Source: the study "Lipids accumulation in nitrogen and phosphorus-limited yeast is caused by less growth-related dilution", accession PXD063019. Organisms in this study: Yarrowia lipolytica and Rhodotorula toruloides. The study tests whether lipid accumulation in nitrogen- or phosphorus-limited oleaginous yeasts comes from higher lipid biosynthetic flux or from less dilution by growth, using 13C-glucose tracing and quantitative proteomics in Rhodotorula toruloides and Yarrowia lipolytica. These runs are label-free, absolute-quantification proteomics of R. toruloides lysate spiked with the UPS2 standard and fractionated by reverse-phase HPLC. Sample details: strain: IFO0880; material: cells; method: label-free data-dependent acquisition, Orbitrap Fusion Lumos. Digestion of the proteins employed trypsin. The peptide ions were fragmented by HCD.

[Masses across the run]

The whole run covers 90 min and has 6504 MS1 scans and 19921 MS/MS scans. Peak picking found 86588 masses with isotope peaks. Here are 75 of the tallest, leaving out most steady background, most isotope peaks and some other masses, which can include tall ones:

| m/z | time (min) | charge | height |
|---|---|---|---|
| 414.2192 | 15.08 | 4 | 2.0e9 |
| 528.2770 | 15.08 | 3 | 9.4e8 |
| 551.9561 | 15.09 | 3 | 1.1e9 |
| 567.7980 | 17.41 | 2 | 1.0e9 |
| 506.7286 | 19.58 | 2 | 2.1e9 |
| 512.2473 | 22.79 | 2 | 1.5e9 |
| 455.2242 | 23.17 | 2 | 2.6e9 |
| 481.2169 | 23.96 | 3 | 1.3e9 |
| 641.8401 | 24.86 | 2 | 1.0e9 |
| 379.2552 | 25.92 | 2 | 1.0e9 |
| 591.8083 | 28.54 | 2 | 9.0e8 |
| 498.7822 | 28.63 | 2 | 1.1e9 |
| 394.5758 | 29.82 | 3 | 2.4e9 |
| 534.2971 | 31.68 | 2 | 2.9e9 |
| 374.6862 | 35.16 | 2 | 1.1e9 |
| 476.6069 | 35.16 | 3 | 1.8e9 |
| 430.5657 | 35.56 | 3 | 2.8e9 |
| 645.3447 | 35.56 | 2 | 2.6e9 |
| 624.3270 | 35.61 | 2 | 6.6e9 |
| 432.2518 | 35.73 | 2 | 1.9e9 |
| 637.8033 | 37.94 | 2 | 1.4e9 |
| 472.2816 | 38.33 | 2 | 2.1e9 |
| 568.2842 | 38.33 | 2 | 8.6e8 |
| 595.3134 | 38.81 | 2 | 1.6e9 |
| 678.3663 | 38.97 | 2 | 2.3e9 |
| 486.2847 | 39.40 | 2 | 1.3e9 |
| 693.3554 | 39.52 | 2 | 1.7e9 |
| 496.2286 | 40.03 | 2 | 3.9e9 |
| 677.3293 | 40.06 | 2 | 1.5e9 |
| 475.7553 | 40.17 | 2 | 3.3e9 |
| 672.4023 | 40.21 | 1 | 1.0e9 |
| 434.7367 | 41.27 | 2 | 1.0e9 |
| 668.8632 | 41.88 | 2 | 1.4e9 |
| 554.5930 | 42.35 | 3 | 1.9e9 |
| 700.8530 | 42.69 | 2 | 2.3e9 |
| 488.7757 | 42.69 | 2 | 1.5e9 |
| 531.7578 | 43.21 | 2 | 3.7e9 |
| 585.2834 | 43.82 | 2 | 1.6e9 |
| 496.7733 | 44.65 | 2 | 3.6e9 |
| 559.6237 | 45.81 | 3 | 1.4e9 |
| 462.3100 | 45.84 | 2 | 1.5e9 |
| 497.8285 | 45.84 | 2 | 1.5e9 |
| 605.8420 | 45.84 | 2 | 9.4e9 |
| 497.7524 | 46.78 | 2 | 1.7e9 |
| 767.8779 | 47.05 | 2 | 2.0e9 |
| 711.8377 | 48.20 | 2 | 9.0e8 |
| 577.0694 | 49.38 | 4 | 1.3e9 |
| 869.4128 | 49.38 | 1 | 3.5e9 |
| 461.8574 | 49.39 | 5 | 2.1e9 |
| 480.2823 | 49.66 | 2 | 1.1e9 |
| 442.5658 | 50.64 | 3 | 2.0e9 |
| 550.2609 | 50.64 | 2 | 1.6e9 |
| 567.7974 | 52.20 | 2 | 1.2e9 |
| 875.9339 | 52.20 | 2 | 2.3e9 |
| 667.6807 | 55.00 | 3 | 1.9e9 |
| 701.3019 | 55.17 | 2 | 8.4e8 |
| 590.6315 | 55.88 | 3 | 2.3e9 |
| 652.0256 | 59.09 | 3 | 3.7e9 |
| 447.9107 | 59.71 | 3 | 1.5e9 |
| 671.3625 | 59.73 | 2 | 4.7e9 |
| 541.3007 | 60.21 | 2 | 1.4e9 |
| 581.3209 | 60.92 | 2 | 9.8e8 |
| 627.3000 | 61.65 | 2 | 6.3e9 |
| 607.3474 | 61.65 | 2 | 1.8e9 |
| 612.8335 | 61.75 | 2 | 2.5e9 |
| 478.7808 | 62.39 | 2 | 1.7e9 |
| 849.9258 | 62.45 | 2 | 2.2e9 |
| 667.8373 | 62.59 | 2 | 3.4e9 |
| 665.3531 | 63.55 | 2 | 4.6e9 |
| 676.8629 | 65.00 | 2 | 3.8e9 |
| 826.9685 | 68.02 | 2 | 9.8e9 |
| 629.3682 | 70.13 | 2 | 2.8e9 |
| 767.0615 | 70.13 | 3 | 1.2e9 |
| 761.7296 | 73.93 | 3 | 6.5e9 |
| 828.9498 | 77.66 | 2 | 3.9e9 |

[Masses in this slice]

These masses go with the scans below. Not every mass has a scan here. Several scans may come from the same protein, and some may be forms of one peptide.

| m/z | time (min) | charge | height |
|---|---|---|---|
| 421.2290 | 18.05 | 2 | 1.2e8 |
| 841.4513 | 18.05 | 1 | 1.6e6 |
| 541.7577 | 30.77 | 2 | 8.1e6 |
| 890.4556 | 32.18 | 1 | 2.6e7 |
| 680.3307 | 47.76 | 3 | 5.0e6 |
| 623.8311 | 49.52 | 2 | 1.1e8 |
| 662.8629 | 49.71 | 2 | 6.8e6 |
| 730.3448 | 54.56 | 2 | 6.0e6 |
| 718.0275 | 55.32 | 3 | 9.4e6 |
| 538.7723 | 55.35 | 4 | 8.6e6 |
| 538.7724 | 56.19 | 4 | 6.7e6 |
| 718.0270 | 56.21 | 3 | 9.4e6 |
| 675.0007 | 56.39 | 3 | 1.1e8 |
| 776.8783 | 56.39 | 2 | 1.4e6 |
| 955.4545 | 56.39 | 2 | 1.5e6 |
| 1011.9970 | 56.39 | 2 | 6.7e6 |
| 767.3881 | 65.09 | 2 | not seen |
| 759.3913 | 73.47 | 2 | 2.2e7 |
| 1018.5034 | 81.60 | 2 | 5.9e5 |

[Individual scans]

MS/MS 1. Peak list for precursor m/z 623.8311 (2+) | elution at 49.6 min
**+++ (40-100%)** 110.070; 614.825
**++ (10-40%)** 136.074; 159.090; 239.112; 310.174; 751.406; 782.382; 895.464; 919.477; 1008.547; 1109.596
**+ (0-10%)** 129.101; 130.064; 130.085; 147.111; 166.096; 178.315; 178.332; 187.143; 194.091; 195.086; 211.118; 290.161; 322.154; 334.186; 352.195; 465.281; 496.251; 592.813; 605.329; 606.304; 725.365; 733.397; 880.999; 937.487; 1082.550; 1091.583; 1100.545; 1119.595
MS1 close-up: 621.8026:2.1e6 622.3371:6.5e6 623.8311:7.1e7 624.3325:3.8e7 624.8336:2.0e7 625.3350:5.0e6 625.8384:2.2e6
Peptide matches:
* HTILGTQWYK (prob. 0.99)
Protein: Eukaryotic translation initiation factor 3 subunit D (FGENESH: predicted gene_5.16, A0A0K3CDI2)
Explained peaks:
- immonium H, 110.07
- y1-H2O+, 129.10
- y1-NH3+, 130.09
- immonium Y, 136.07
- y1+, 147.11
- immonium W, 159.09
- a2+, 211.12
- b2+, 239.11
- y2+, 310.17
- b3-H2O+, 334.19
- b3+, 352.20
- b4+, 465.28
- y3+, 496.25
- b6-H2O+, 605.33
- y4-H2O+, 606.30
- parent-H2O++, 614.83
- y5+, 725.37
- b7-H2O+, 733.40
- b7+, 751.41
- y6+, 782.38
- y7+, 895.46
- b8-H2O+, 919.48
- b8+, 937.49
- y8+, 1008.55
- b9-H2O+, 1082.55
- y9-H2O+, 1091.58
- b9+, 1100.55
- y9+, 1109.60

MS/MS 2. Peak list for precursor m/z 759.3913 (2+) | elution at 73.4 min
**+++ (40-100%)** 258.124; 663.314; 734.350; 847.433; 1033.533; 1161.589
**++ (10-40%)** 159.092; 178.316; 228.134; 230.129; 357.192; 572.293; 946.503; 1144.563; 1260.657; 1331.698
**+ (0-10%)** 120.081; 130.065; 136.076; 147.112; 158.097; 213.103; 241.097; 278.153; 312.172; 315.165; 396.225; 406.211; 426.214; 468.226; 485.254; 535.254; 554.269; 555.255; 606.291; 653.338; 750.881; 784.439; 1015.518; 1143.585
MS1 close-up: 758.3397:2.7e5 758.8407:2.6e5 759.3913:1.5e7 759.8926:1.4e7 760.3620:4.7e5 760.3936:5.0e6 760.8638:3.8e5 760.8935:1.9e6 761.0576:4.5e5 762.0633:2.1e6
Peptide matches:
* WAVQSVLAGAEQMK (prob. 0.99)
Protein: Eukaryotic translation initiation factor 3 subunit D (FGENESH: predicted gene_5.16, A0A0K3CDI2)
Explained peaks:
- y1+, 147.11
- immonium W, 159.09
- int VQ, 228.13
- a2+, 230.13
- b2+, 258.12
- y2+, 278.15
- int VQS, 315.17
- b3+, 357.19
- y3+, 406.21
- b4-NH3+, 468.23
- b4+, 485.25
- y4+, 535.25
- b5-H2O+, 554.27
- b5-NH3+, 555.26
- y5+, 606.29
- b6-H2O+, 653.34
- y6+, 663.31
- y7+, 734.35
- parent-NH3++, 750.88
- b7+, 784.44
- y8+, 847.43
- y9+, 946.50
- y10-H2O+, 1015.52
- y10+, 1033.53
- y11-H2O+, 1143.59
- y11-NH3+, 1144.56
- y11+, 1161.59
- y12+, 1260.66
- y13+, 1331.70

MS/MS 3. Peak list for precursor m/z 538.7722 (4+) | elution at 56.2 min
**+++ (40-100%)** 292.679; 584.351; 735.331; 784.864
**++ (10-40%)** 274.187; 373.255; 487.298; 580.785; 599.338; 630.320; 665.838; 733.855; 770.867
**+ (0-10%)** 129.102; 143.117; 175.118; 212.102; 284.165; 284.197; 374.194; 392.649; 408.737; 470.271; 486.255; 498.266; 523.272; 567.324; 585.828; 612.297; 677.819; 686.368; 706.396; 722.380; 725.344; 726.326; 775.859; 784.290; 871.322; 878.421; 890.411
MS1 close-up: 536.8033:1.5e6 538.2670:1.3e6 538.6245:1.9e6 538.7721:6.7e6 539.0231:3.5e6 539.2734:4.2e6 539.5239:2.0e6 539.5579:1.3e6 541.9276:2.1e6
Peptide matches:
* KLEDLSPSTHN(+0.98)MDVPNVVR (prob. 0.90)
Protein: Translation initiation factor 5A (Rt10032_c22g6560, A0A511KQB3)
Explained peaks:
- y1+, 175.12
- int PN, 212.10
- y2+, 274.19
- y5-NH3++, 284.17
- y5++, 292.68
- y3+, 373.26
- y4-NH3+, 470.27
- b4+, 486.26
- y4+, 487.30
- y5-NH3+, 567.32
- y5+, 584.35
- b5+, 599.34
- b11++, 612.30
- b12++, 677.82
- b6+, 686.37
- y13-NH3++, 725.34
- b13-H2O++, 726.33
- y13++, 733.86
- b13++, 735.33
- b14-H2O++, 775.86
- b14++, 784.86
- b16++, 890.41

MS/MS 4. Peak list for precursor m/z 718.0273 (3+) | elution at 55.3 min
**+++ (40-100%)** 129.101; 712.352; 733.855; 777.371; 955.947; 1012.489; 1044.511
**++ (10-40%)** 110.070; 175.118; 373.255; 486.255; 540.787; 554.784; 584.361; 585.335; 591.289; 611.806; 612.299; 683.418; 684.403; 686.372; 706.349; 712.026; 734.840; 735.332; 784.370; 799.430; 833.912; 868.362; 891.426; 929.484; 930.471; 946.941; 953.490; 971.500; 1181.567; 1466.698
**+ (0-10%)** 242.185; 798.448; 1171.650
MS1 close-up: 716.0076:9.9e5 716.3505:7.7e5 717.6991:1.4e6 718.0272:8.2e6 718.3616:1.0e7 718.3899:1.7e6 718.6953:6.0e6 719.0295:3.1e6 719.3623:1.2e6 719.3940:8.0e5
The same neutral mass as scan 3, in a different charge state. A modification may sit on another residue here, which would move the fragments between the two sites. Recurring here: that scan's b4+, b6+, y1+, y3+ and y13++.
Peptide matches:
* KLEDLSPSTHNMDVPN(+0.98)VVR (prob. 0.98)
Protein: Translation initiation factor 5A (Rt10032_c22g6560, A0A511KQB3)
Explained peaks:
- immonium H, 110.07
- y1+, 175.12
- b2+, 242.19
- y3+, 373.26
- b4+, 486.26
- b10++, 554.78
- y5+, 585.34
- y10++, 591.29
- b11++, 611.81
- y6+, 684.40
- b6+, 686.37
- parent-H2O+++, 712.03
- parent-NH3+++, 712.35
- y13++, 733.86
- b13++, 734.84
- y14++, 777.37
- b14++, 784.37
- y7+, 799.43
- y15++, 833.91
- y16++, 891.43
- y8+, 930.47
- y17-H2O++, 946.94
- b9-H2O+, 953.49
- y17++, 955.95
- b9+, 971.50
- y18++, 1012.49
- y9+, 1044.51
- y10+, 1181.57
- y13+, 1466.70

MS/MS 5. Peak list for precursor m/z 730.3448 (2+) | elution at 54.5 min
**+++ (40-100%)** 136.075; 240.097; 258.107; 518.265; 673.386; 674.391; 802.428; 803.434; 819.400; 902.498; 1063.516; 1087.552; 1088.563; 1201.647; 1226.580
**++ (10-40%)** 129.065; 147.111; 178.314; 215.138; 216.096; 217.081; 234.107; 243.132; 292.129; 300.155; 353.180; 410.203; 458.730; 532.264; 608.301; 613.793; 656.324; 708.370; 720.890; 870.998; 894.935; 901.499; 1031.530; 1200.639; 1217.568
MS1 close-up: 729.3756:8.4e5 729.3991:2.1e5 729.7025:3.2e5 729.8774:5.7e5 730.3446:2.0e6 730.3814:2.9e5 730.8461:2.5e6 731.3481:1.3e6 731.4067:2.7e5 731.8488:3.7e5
Peptide matches:
* LEVEHPNPFYQS (prob. 0.99)
Protein: Eukaryotic translation initiation factor 3 subunit D (FGENESH: predicted gene_5.16, A0A0K3CDI2)
Explained peaks:
- immonium Y, 136.08
- a2+, 215.14
- y2-H2O+, 216.10
- y2-NH3+, 217.08
- y2+, 234.11
- b2+, 243.13
- b6++, 353.18
- b7++, 410.20
- b8++, 458.73
- b9++, 532.26
- b5+, 608.30
- b10++, 613.79
- b7+, 819.40
- b9+, 1063.52
- y10+, 1217.57
- b10+, 1226.58

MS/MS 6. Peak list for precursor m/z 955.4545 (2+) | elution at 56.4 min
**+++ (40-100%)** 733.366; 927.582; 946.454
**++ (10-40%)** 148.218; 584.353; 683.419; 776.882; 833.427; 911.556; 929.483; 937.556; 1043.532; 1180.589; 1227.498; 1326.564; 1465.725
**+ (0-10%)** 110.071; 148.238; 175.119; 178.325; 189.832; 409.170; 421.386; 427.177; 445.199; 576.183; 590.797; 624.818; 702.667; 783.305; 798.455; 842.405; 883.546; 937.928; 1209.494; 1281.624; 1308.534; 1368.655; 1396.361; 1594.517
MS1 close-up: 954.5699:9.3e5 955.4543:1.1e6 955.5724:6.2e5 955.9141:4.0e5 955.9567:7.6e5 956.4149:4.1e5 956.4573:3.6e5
Peptide matches:
* EDLSPSTHNMDVPNVVR (prob. 0.99)
Protein: Translation initiation factor 5A (Rt10032_c22g6560, A0A511KQB3)
Explained peaks:
- immonium H, 110.07
- y1+, 175.12
- b4-H2O+, 427.18
- b4+, 445.20
- y5+, 584.35
- y10++, 590.80
- y6+, 683.42
- y13++, 733.37
- y14++, 776.88
- y7+, 798.46
- y15++, 833.43
- y8+, 929.48
- parent-H2O++, 946.45
- y9+, 1043.53
- y10+, 1180.59
- b11-H2O+, 1209.49
- b11+, 1227.50
- y11+, 1281.62
- b12+, 1326.56
- y12+, 1368.66
- y13+, 1465.73

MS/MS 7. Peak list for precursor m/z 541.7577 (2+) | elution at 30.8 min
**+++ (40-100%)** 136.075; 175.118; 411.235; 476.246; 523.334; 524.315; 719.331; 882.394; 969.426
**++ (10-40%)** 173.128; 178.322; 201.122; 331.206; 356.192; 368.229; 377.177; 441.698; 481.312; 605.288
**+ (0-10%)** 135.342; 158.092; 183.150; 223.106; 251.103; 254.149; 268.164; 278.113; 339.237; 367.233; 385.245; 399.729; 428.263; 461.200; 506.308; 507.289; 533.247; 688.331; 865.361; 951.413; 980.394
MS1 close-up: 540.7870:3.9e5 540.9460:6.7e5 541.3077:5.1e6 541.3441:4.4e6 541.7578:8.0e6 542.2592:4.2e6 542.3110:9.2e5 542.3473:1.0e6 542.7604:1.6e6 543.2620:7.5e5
Peptide matches:
* LSYNEVSDR (prob. 0.99)
Protein: NudC domain-containing protein 1 (FGENESH: predicted gene_5.604, A0A0K3CE39)
Explained peaks:
- immonium Y, 136.08
- y1-NH3+, 158.09
- a2+, 173.13
- y1+, 175.12
- b2+, 201.12
- int SY-CO, 223.11
- int SY, 251.10
- int YN, 278.11
- y3+, 377.18
- y7++, 441.70
- b4-NH3+, 461.20
- y4+, 476.25
- parent-NH3++, 533.25
- y5+, 605.29
- b6-H2O+, 688.33
- y6+, 719.33
- y7-NH3+, 865.36
- y7+, 882.39
- y8-H2O+, 951.41
- y8+, 969.43

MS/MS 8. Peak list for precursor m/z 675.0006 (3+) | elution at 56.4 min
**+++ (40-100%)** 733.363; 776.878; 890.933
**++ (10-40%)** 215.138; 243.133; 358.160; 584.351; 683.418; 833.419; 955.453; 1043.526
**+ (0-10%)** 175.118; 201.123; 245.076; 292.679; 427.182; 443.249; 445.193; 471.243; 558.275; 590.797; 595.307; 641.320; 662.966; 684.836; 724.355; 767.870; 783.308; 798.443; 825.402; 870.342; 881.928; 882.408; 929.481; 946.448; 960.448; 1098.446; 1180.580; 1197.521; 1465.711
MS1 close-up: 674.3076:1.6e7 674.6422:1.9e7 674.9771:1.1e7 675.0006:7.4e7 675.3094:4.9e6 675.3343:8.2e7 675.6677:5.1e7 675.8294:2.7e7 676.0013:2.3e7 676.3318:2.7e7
Against scan 6, the neutral mass is about 113.09 Da heavier. The two peak together, so the shorter may have broken off the longer in the ion source. Recurring here: scan 6's y8+, y9+, y10+, y10++, y13+, y13++, y14++ and y15++. Shifted by that mass: scan 6's b4+ to 558.28 (b5+ here).
Peptide matches:
* LEDLSPSTHNMDVPNVVR (prob. 0.99)
Protein: Translation initiation factor 5A (Rt10032_c22g6560, A0A511KQB3)
Explained peaks:
- y1+, 175.12
- int LS, 201.12
- a2+, 215.14
- b2+, 243.13
- int ED, 245.08
- y5++, 292.68
- b3+, 358.16
- a4+, 443.25
- int EDLS, 445.19
- b4+, 471.24
- b5+, 558.28
- y5+, 584.35
- y10++, 590.80
- y11++, 641.32
- y6+, 683.42
- y12++, 684.84
- b7-H2O+, 724.36
- y13++, 733.36
- y14-H2O++, 767.87
- y14++, 776.88
- y7+, 798.44
- b8-H2O+, 825.40
- y15++, 833.42
- y16-H2O++, 881.93
- y16++, 890.93
- y8+, 929.48
- y17-H2O++, 946.45
- y17++, 955.45
- y9+, 1043.53
- y10+, 1180.58
- y13+, 1465.71

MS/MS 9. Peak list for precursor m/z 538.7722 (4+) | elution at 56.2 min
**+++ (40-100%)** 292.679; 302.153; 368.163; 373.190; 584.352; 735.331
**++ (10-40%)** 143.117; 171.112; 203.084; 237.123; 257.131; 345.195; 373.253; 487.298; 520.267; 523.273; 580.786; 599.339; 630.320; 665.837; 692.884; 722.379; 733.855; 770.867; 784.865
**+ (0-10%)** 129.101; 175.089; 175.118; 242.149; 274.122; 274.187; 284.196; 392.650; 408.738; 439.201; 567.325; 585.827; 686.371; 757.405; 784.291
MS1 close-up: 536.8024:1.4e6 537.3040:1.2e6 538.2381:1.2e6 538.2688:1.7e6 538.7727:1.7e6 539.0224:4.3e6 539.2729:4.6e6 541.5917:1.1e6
Same precursor as scan 3 and at about the same time. Recurring here: that scan's b14++, y1+, y2+, y3+, y4+, y5+, y5++ and y13++.
Peptide matches:
* KLEDLSPSTHN(+0.98)MDVPNVVR (prob. 0.80)
* another sequence or form (prob. 0.20)
Protein: Translation initiation factor 5A (Rt10032_c22g6560, A0A511KQB3), if the peptide is right
Explained peaks:
- y1+, 175.12
- y2+, 274.19
- y5++, 292.68
- y3+, 373.25
- y4+, 487.30
- y5-NH3+, 567.33
- y5+, 584.35
- b5+, 599.34
- b6+, 686.37
- y13++, 733.86
- b13++, 735.33
- b14++, 784.87

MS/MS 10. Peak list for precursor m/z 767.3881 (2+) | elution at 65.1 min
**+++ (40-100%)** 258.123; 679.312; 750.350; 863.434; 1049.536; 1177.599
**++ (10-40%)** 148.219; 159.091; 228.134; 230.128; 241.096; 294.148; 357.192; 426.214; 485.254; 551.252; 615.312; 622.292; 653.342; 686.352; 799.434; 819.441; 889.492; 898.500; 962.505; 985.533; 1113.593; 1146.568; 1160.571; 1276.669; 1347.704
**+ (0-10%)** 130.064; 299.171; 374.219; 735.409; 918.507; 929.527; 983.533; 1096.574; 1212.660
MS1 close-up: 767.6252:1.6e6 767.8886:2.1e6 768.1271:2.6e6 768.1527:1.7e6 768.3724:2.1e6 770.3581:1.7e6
Against scan 2, the neutral mass is about 15.99 Da heavier. Shared peaks include that scan's b2+, b3+ and b4+. Moved by the same mass: scan 2's y2+ to 294.15, y4+ to 551.25, y5+ to 622.29, y6+ to 679.31, y7+ to 750.35.
Peptide matches:
* WAVQSVLAGAEQM(+15.99)K (prob. 0.99)
Protein: Eukaryotic translation initiation factor 3 subunit D (FGENESH: predicted gene_5.16, A0A0K3CDI2)
Explained peaks:
- immonium W, 159.09
- int VQ, 228.13
- a2+, 230.13
- b2+, 258.12
- y2+, 294.15
- int AVQ, 299.17
- b3+, 357.19
- b4+, 485.25
- y4+, 551.25
- y6-CH4SO+, 615.31
- y5+, 622.29
- b6-H2O+, 653.34
- y6+, 679.31
- y7-CH4SO+, 686.35
- y7+, 750.35
- y8-CH4SO+, 799.43
- y8+, 863.43
- y9-CH4SO+, 898.50
- y9+, 962.51
- b10+, 983.53
- y10-CH4SO+, 985.53
- y10+, 1049.54
- y11-CH4SO+, 1113.59
- y11-NH3+, 1160.57
- y11+, 1177.60
- y12-CH4SO+, 1212.66
- y12+, 1276.67
- y13+, 1347.70

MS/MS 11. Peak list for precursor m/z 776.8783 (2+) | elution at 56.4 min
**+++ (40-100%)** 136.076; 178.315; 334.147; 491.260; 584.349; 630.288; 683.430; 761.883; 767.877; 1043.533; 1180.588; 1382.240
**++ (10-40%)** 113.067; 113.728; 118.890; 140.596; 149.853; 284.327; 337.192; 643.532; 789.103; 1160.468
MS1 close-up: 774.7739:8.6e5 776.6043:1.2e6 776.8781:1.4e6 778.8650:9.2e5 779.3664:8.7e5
Compared with scan 6, this peptide measures about 357.15 Da lighter. The two peak together, so the shorter may have broken off the longer in the ion source. Recurring here: that scan's y5+, y6+, y9+ and y10+.
Peptide matches:
* SPSTHNMDVPNVVR (prob. 0.90)
Protein: Translation initiation factor 5A (Rt10032_c22g6560, A0A511KQB3)
Explained peaks:
- y5+, 584.35
- y6+, 683.43
- parent-H2O++, 767.88
- y9+, 1043.53
- y10+, 1180.59

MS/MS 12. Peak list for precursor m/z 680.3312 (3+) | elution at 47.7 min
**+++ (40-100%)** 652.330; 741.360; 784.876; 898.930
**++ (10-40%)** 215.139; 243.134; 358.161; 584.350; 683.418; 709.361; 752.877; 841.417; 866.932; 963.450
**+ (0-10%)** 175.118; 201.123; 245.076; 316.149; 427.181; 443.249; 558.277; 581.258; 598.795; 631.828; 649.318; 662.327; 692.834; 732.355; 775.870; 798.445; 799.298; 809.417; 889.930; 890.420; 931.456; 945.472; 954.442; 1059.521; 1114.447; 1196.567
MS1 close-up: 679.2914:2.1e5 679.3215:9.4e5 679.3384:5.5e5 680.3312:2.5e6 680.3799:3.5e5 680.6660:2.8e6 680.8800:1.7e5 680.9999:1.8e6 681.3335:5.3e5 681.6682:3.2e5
Relative to scan 8, this peptide measures about 15.99 Da heavier. Recurring here: that scan's b2+, b3+, b5+, y1+, y5+, y6+ and y7+. Moved by the same mass, divided by the ion's charge: scan 8's y8+ to 945.47, y9+ to 1059.52, y10++ to 598.80, y11++ to 649.32, y12++ to 692.83.
Peptide matches:
* LEDLSPSTHNM(+15.99)DVPNVVR (prob. 0.99)
Protein: Translation initiation factor 5A (Rt10032_c22g6560, A0A511KQB3)
Explained peaks:
- y1+, 175.12
- int LS, 201.12
- a2+, 215.14
- b2+, 243.13
- int ED, 245.08
- int DLS, 316.15
- b3+, 358.16
- b5+, 558.28
- y5+, 584.35
- y10++, 598.80
- y11++, 649.32
- y6+, 683.42
- y12++, 692.83
- y13-CH4SO++, 709.36
- y13-H2O++, 732.36
- y13++, 741.36
- y14-CH4SO++, 752.88
- y14-H2O++, 775.87
- y14++, 784.88
- y7+, 798.45
- y15-CH4SO++, 809.42
- y15++, 841.42
- y16-CH4SO++, 866.93
- y16-H2O++, 889.93
- y16-NH3++, 890.42
- y16++, 898.93
- y17-CH4SO++, 931.46
- y8+, 945.47
- y17-H2O++, 954.44
- y17++, 963.45
- y9+, 1059.52

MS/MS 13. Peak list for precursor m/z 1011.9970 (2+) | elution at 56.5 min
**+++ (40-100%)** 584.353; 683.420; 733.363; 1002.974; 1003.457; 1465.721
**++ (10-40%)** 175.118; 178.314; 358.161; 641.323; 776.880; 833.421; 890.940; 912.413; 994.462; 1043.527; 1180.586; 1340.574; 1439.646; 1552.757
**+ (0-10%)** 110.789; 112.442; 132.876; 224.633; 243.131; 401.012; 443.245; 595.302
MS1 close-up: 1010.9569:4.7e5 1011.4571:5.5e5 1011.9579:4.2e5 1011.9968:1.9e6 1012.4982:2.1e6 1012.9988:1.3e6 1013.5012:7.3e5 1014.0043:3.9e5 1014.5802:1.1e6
Same neutral mass as scan 8, at another charge and at about the same time. The peaks in common include that scan's y9+, y10+, y11++, y13+, y13++, y14++, y15++ and y16++.
Peptide matches:
* LEDLSPSTHNMDVPNVVR (prob. 0.99)
Protein: Translation initiation factor 5A (Rt10032_c22g6560, A0A511KQB3)
Explained peaks:
- y1+, 175.12
- b2+, 243.13
- b3+, 358.16
- y5+, 584.35
- y11++, 641.32
- y6+, 683.42
- y13++, 733.36
- y14++, 776.88
- y15++, 833.42
- y16++, 890.94
- y9+, 1043.53
- y10+, 1180.59
- b12+, 1340.57
- b13+, 1439.65
- y13+, 1465.72
- y14+, 1552.76

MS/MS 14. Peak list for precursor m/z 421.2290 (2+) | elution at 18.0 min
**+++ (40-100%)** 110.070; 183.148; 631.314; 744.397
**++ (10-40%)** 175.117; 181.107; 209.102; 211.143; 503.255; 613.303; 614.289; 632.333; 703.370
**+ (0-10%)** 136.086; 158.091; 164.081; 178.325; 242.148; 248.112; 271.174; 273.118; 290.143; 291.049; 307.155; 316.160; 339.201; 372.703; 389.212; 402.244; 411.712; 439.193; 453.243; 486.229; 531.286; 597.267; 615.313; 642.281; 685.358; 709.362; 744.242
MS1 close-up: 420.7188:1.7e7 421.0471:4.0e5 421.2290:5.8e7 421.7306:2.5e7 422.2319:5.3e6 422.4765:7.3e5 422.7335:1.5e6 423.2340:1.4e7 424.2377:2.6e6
Peptide matches:
* PLQNVDR (prob. 0.99)
Protein: Eukaryotic translation initiation factor 3 subunit D (FGENESH: predicted gene_5.16, A0A0K3CDI2)
Explained peaks:
- y1-NH3+, 158.09
- y1+, 175.12
- a2+, 183.15
- b2+, 211.14
- int LQ, 242.15
- y2-NH3+, 273.12
- y2+, 290.14
- y5-H2O++, 307.16
- y5++, 316.16
- b3+, 339.20
- y6++, 372.70
- y3+, 389.21
- b4+, 453.24
- y4-NH3+, 486.23
- y4+, 503.26
- y5-H2O+, 613.30
- y5-NH3+, 614.29
- y5+, 631.31
- y6+, 744.40

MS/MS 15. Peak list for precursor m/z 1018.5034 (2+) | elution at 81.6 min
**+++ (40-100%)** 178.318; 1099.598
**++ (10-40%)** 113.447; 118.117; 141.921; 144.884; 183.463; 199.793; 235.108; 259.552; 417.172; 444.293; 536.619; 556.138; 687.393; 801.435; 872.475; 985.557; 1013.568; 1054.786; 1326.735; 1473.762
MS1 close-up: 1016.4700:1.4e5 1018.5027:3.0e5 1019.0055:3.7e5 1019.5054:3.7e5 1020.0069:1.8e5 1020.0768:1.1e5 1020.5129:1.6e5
Peptide matches:
* DFATQM(+15.99)NINLANGWGIVR (prob. 0.90)
Protein: Eukaryotic translation initiation factor 3 subunit D (FGENESH: predicted gene_5.16, A0A0K3CDI2)
Explained peaks:
- a2+, 235.11
- y4+, 444.29
- y6+, 687.39
- y7+, 801.44
- y8+, 872.48
- y9+, 985.56
- y10+, 1099.60
- y12+, 1326.74
- y13+, 1473.76

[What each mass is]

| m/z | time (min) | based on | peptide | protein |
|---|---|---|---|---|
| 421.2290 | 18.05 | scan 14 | PLQNVDR | Eukaryotic translation initiation factor 3 subunit D (A0A0K3CDI2) |
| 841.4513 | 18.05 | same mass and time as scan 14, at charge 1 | PLQNVDR | Eukaryotic translation initiation factor 3 subunit D (A0A0K3CDI2) |
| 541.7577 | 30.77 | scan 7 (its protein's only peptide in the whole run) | LSYNEVSDR | NudC domain-containing protein 1 (A0A0K3CE39) (rests on one peptide) |
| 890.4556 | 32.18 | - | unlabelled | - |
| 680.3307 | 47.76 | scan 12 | LEDLSPSTHNM(+15.99)DVPNVVR | Translation initiation factor 5A (A0A511KQB3) |
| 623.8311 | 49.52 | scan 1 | HTILGTQWYK | Eukaryotic translation initiation factor 3 subunit D (A0A0K3CDI2) |
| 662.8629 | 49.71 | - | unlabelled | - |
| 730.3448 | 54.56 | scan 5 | LEVEHPNPFYQS | Eukaryotic translation initiation factor 3 subunit D (A0A0K3CDI2) |
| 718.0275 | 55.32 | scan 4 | KLEDLSPSTHNMDVPN(+0.98)VVR | Translation initiation factor 5A (A0A511KQB3) |
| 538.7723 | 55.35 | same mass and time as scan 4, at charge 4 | KLEDLSPSTHNMDVPN(+0.98)VVR | Translation initiation factor 5A (A0A511KQB3) |
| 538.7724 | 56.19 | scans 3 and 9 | KLEDLSPSTHN(+0.98)MDVPNVVR | Translation initiation factor 5A (A0A511KQB3) |
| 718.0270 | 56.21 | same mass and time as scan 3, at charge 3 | KLEDLSPSTHN(+0.98)MDVPNVVR | Translation initiation factor 5A (A0A511KQB3) |
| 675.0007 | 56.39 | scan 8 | LEDLSPSTHNMDVPNVVR | Translation initiation factor 5A (A0A511KQB3) |
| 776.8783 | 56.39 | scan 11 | SPSTHNMDVPNVVR | Translation initiation factor 5A (A0A511KQB3) |
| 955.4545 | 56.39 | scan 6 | EDLSPSTHNMDVPNVVR | Translation initiation factor 5A (A0A511KQB3) |
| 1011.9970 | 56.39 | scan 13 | LEDLSPSTHNMDVPNVVR | Translation initiation factor 5A (A0A511KQB3) |
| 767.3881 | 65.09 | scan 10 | WAVQSVLAGAEQM(+15.99)K | Eukaryotic translation initiation factor 3 subunit D (A0A0K3CDI2) |
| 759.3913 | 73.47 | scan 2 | WAVQSVLAGAEQMK | Eukaryotic translation initiation factor 3 subunit D (A0A0K3CDI2) |
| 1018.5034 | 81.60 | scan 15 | DFATQM(+15.99)NINLANGWGIVR | Eukaryotic translation initiation factor 3 subunit D (A0A0K3CDI2) |

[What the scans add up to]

- Scans 1, 2, 5, 10, 14 and 15: 5 peptides of Eukaryotic translation initiation factor 3 subunit D (FGENESH: predicted gene_5.16, A0A0K3CDI2). These scans cover residues 260-266, 382-393, 490-503, 518-527 and 530-547 of its 605 residues.
- Scans 3, 4, 6, 8, 11, 12 and 13: 4 peptides of Translation initiation factor 5A (Rt10032_c22g6560, A0A511KQB3). These scans cover residues 49-67 of its 340 residues. Scan 9 may belong here too.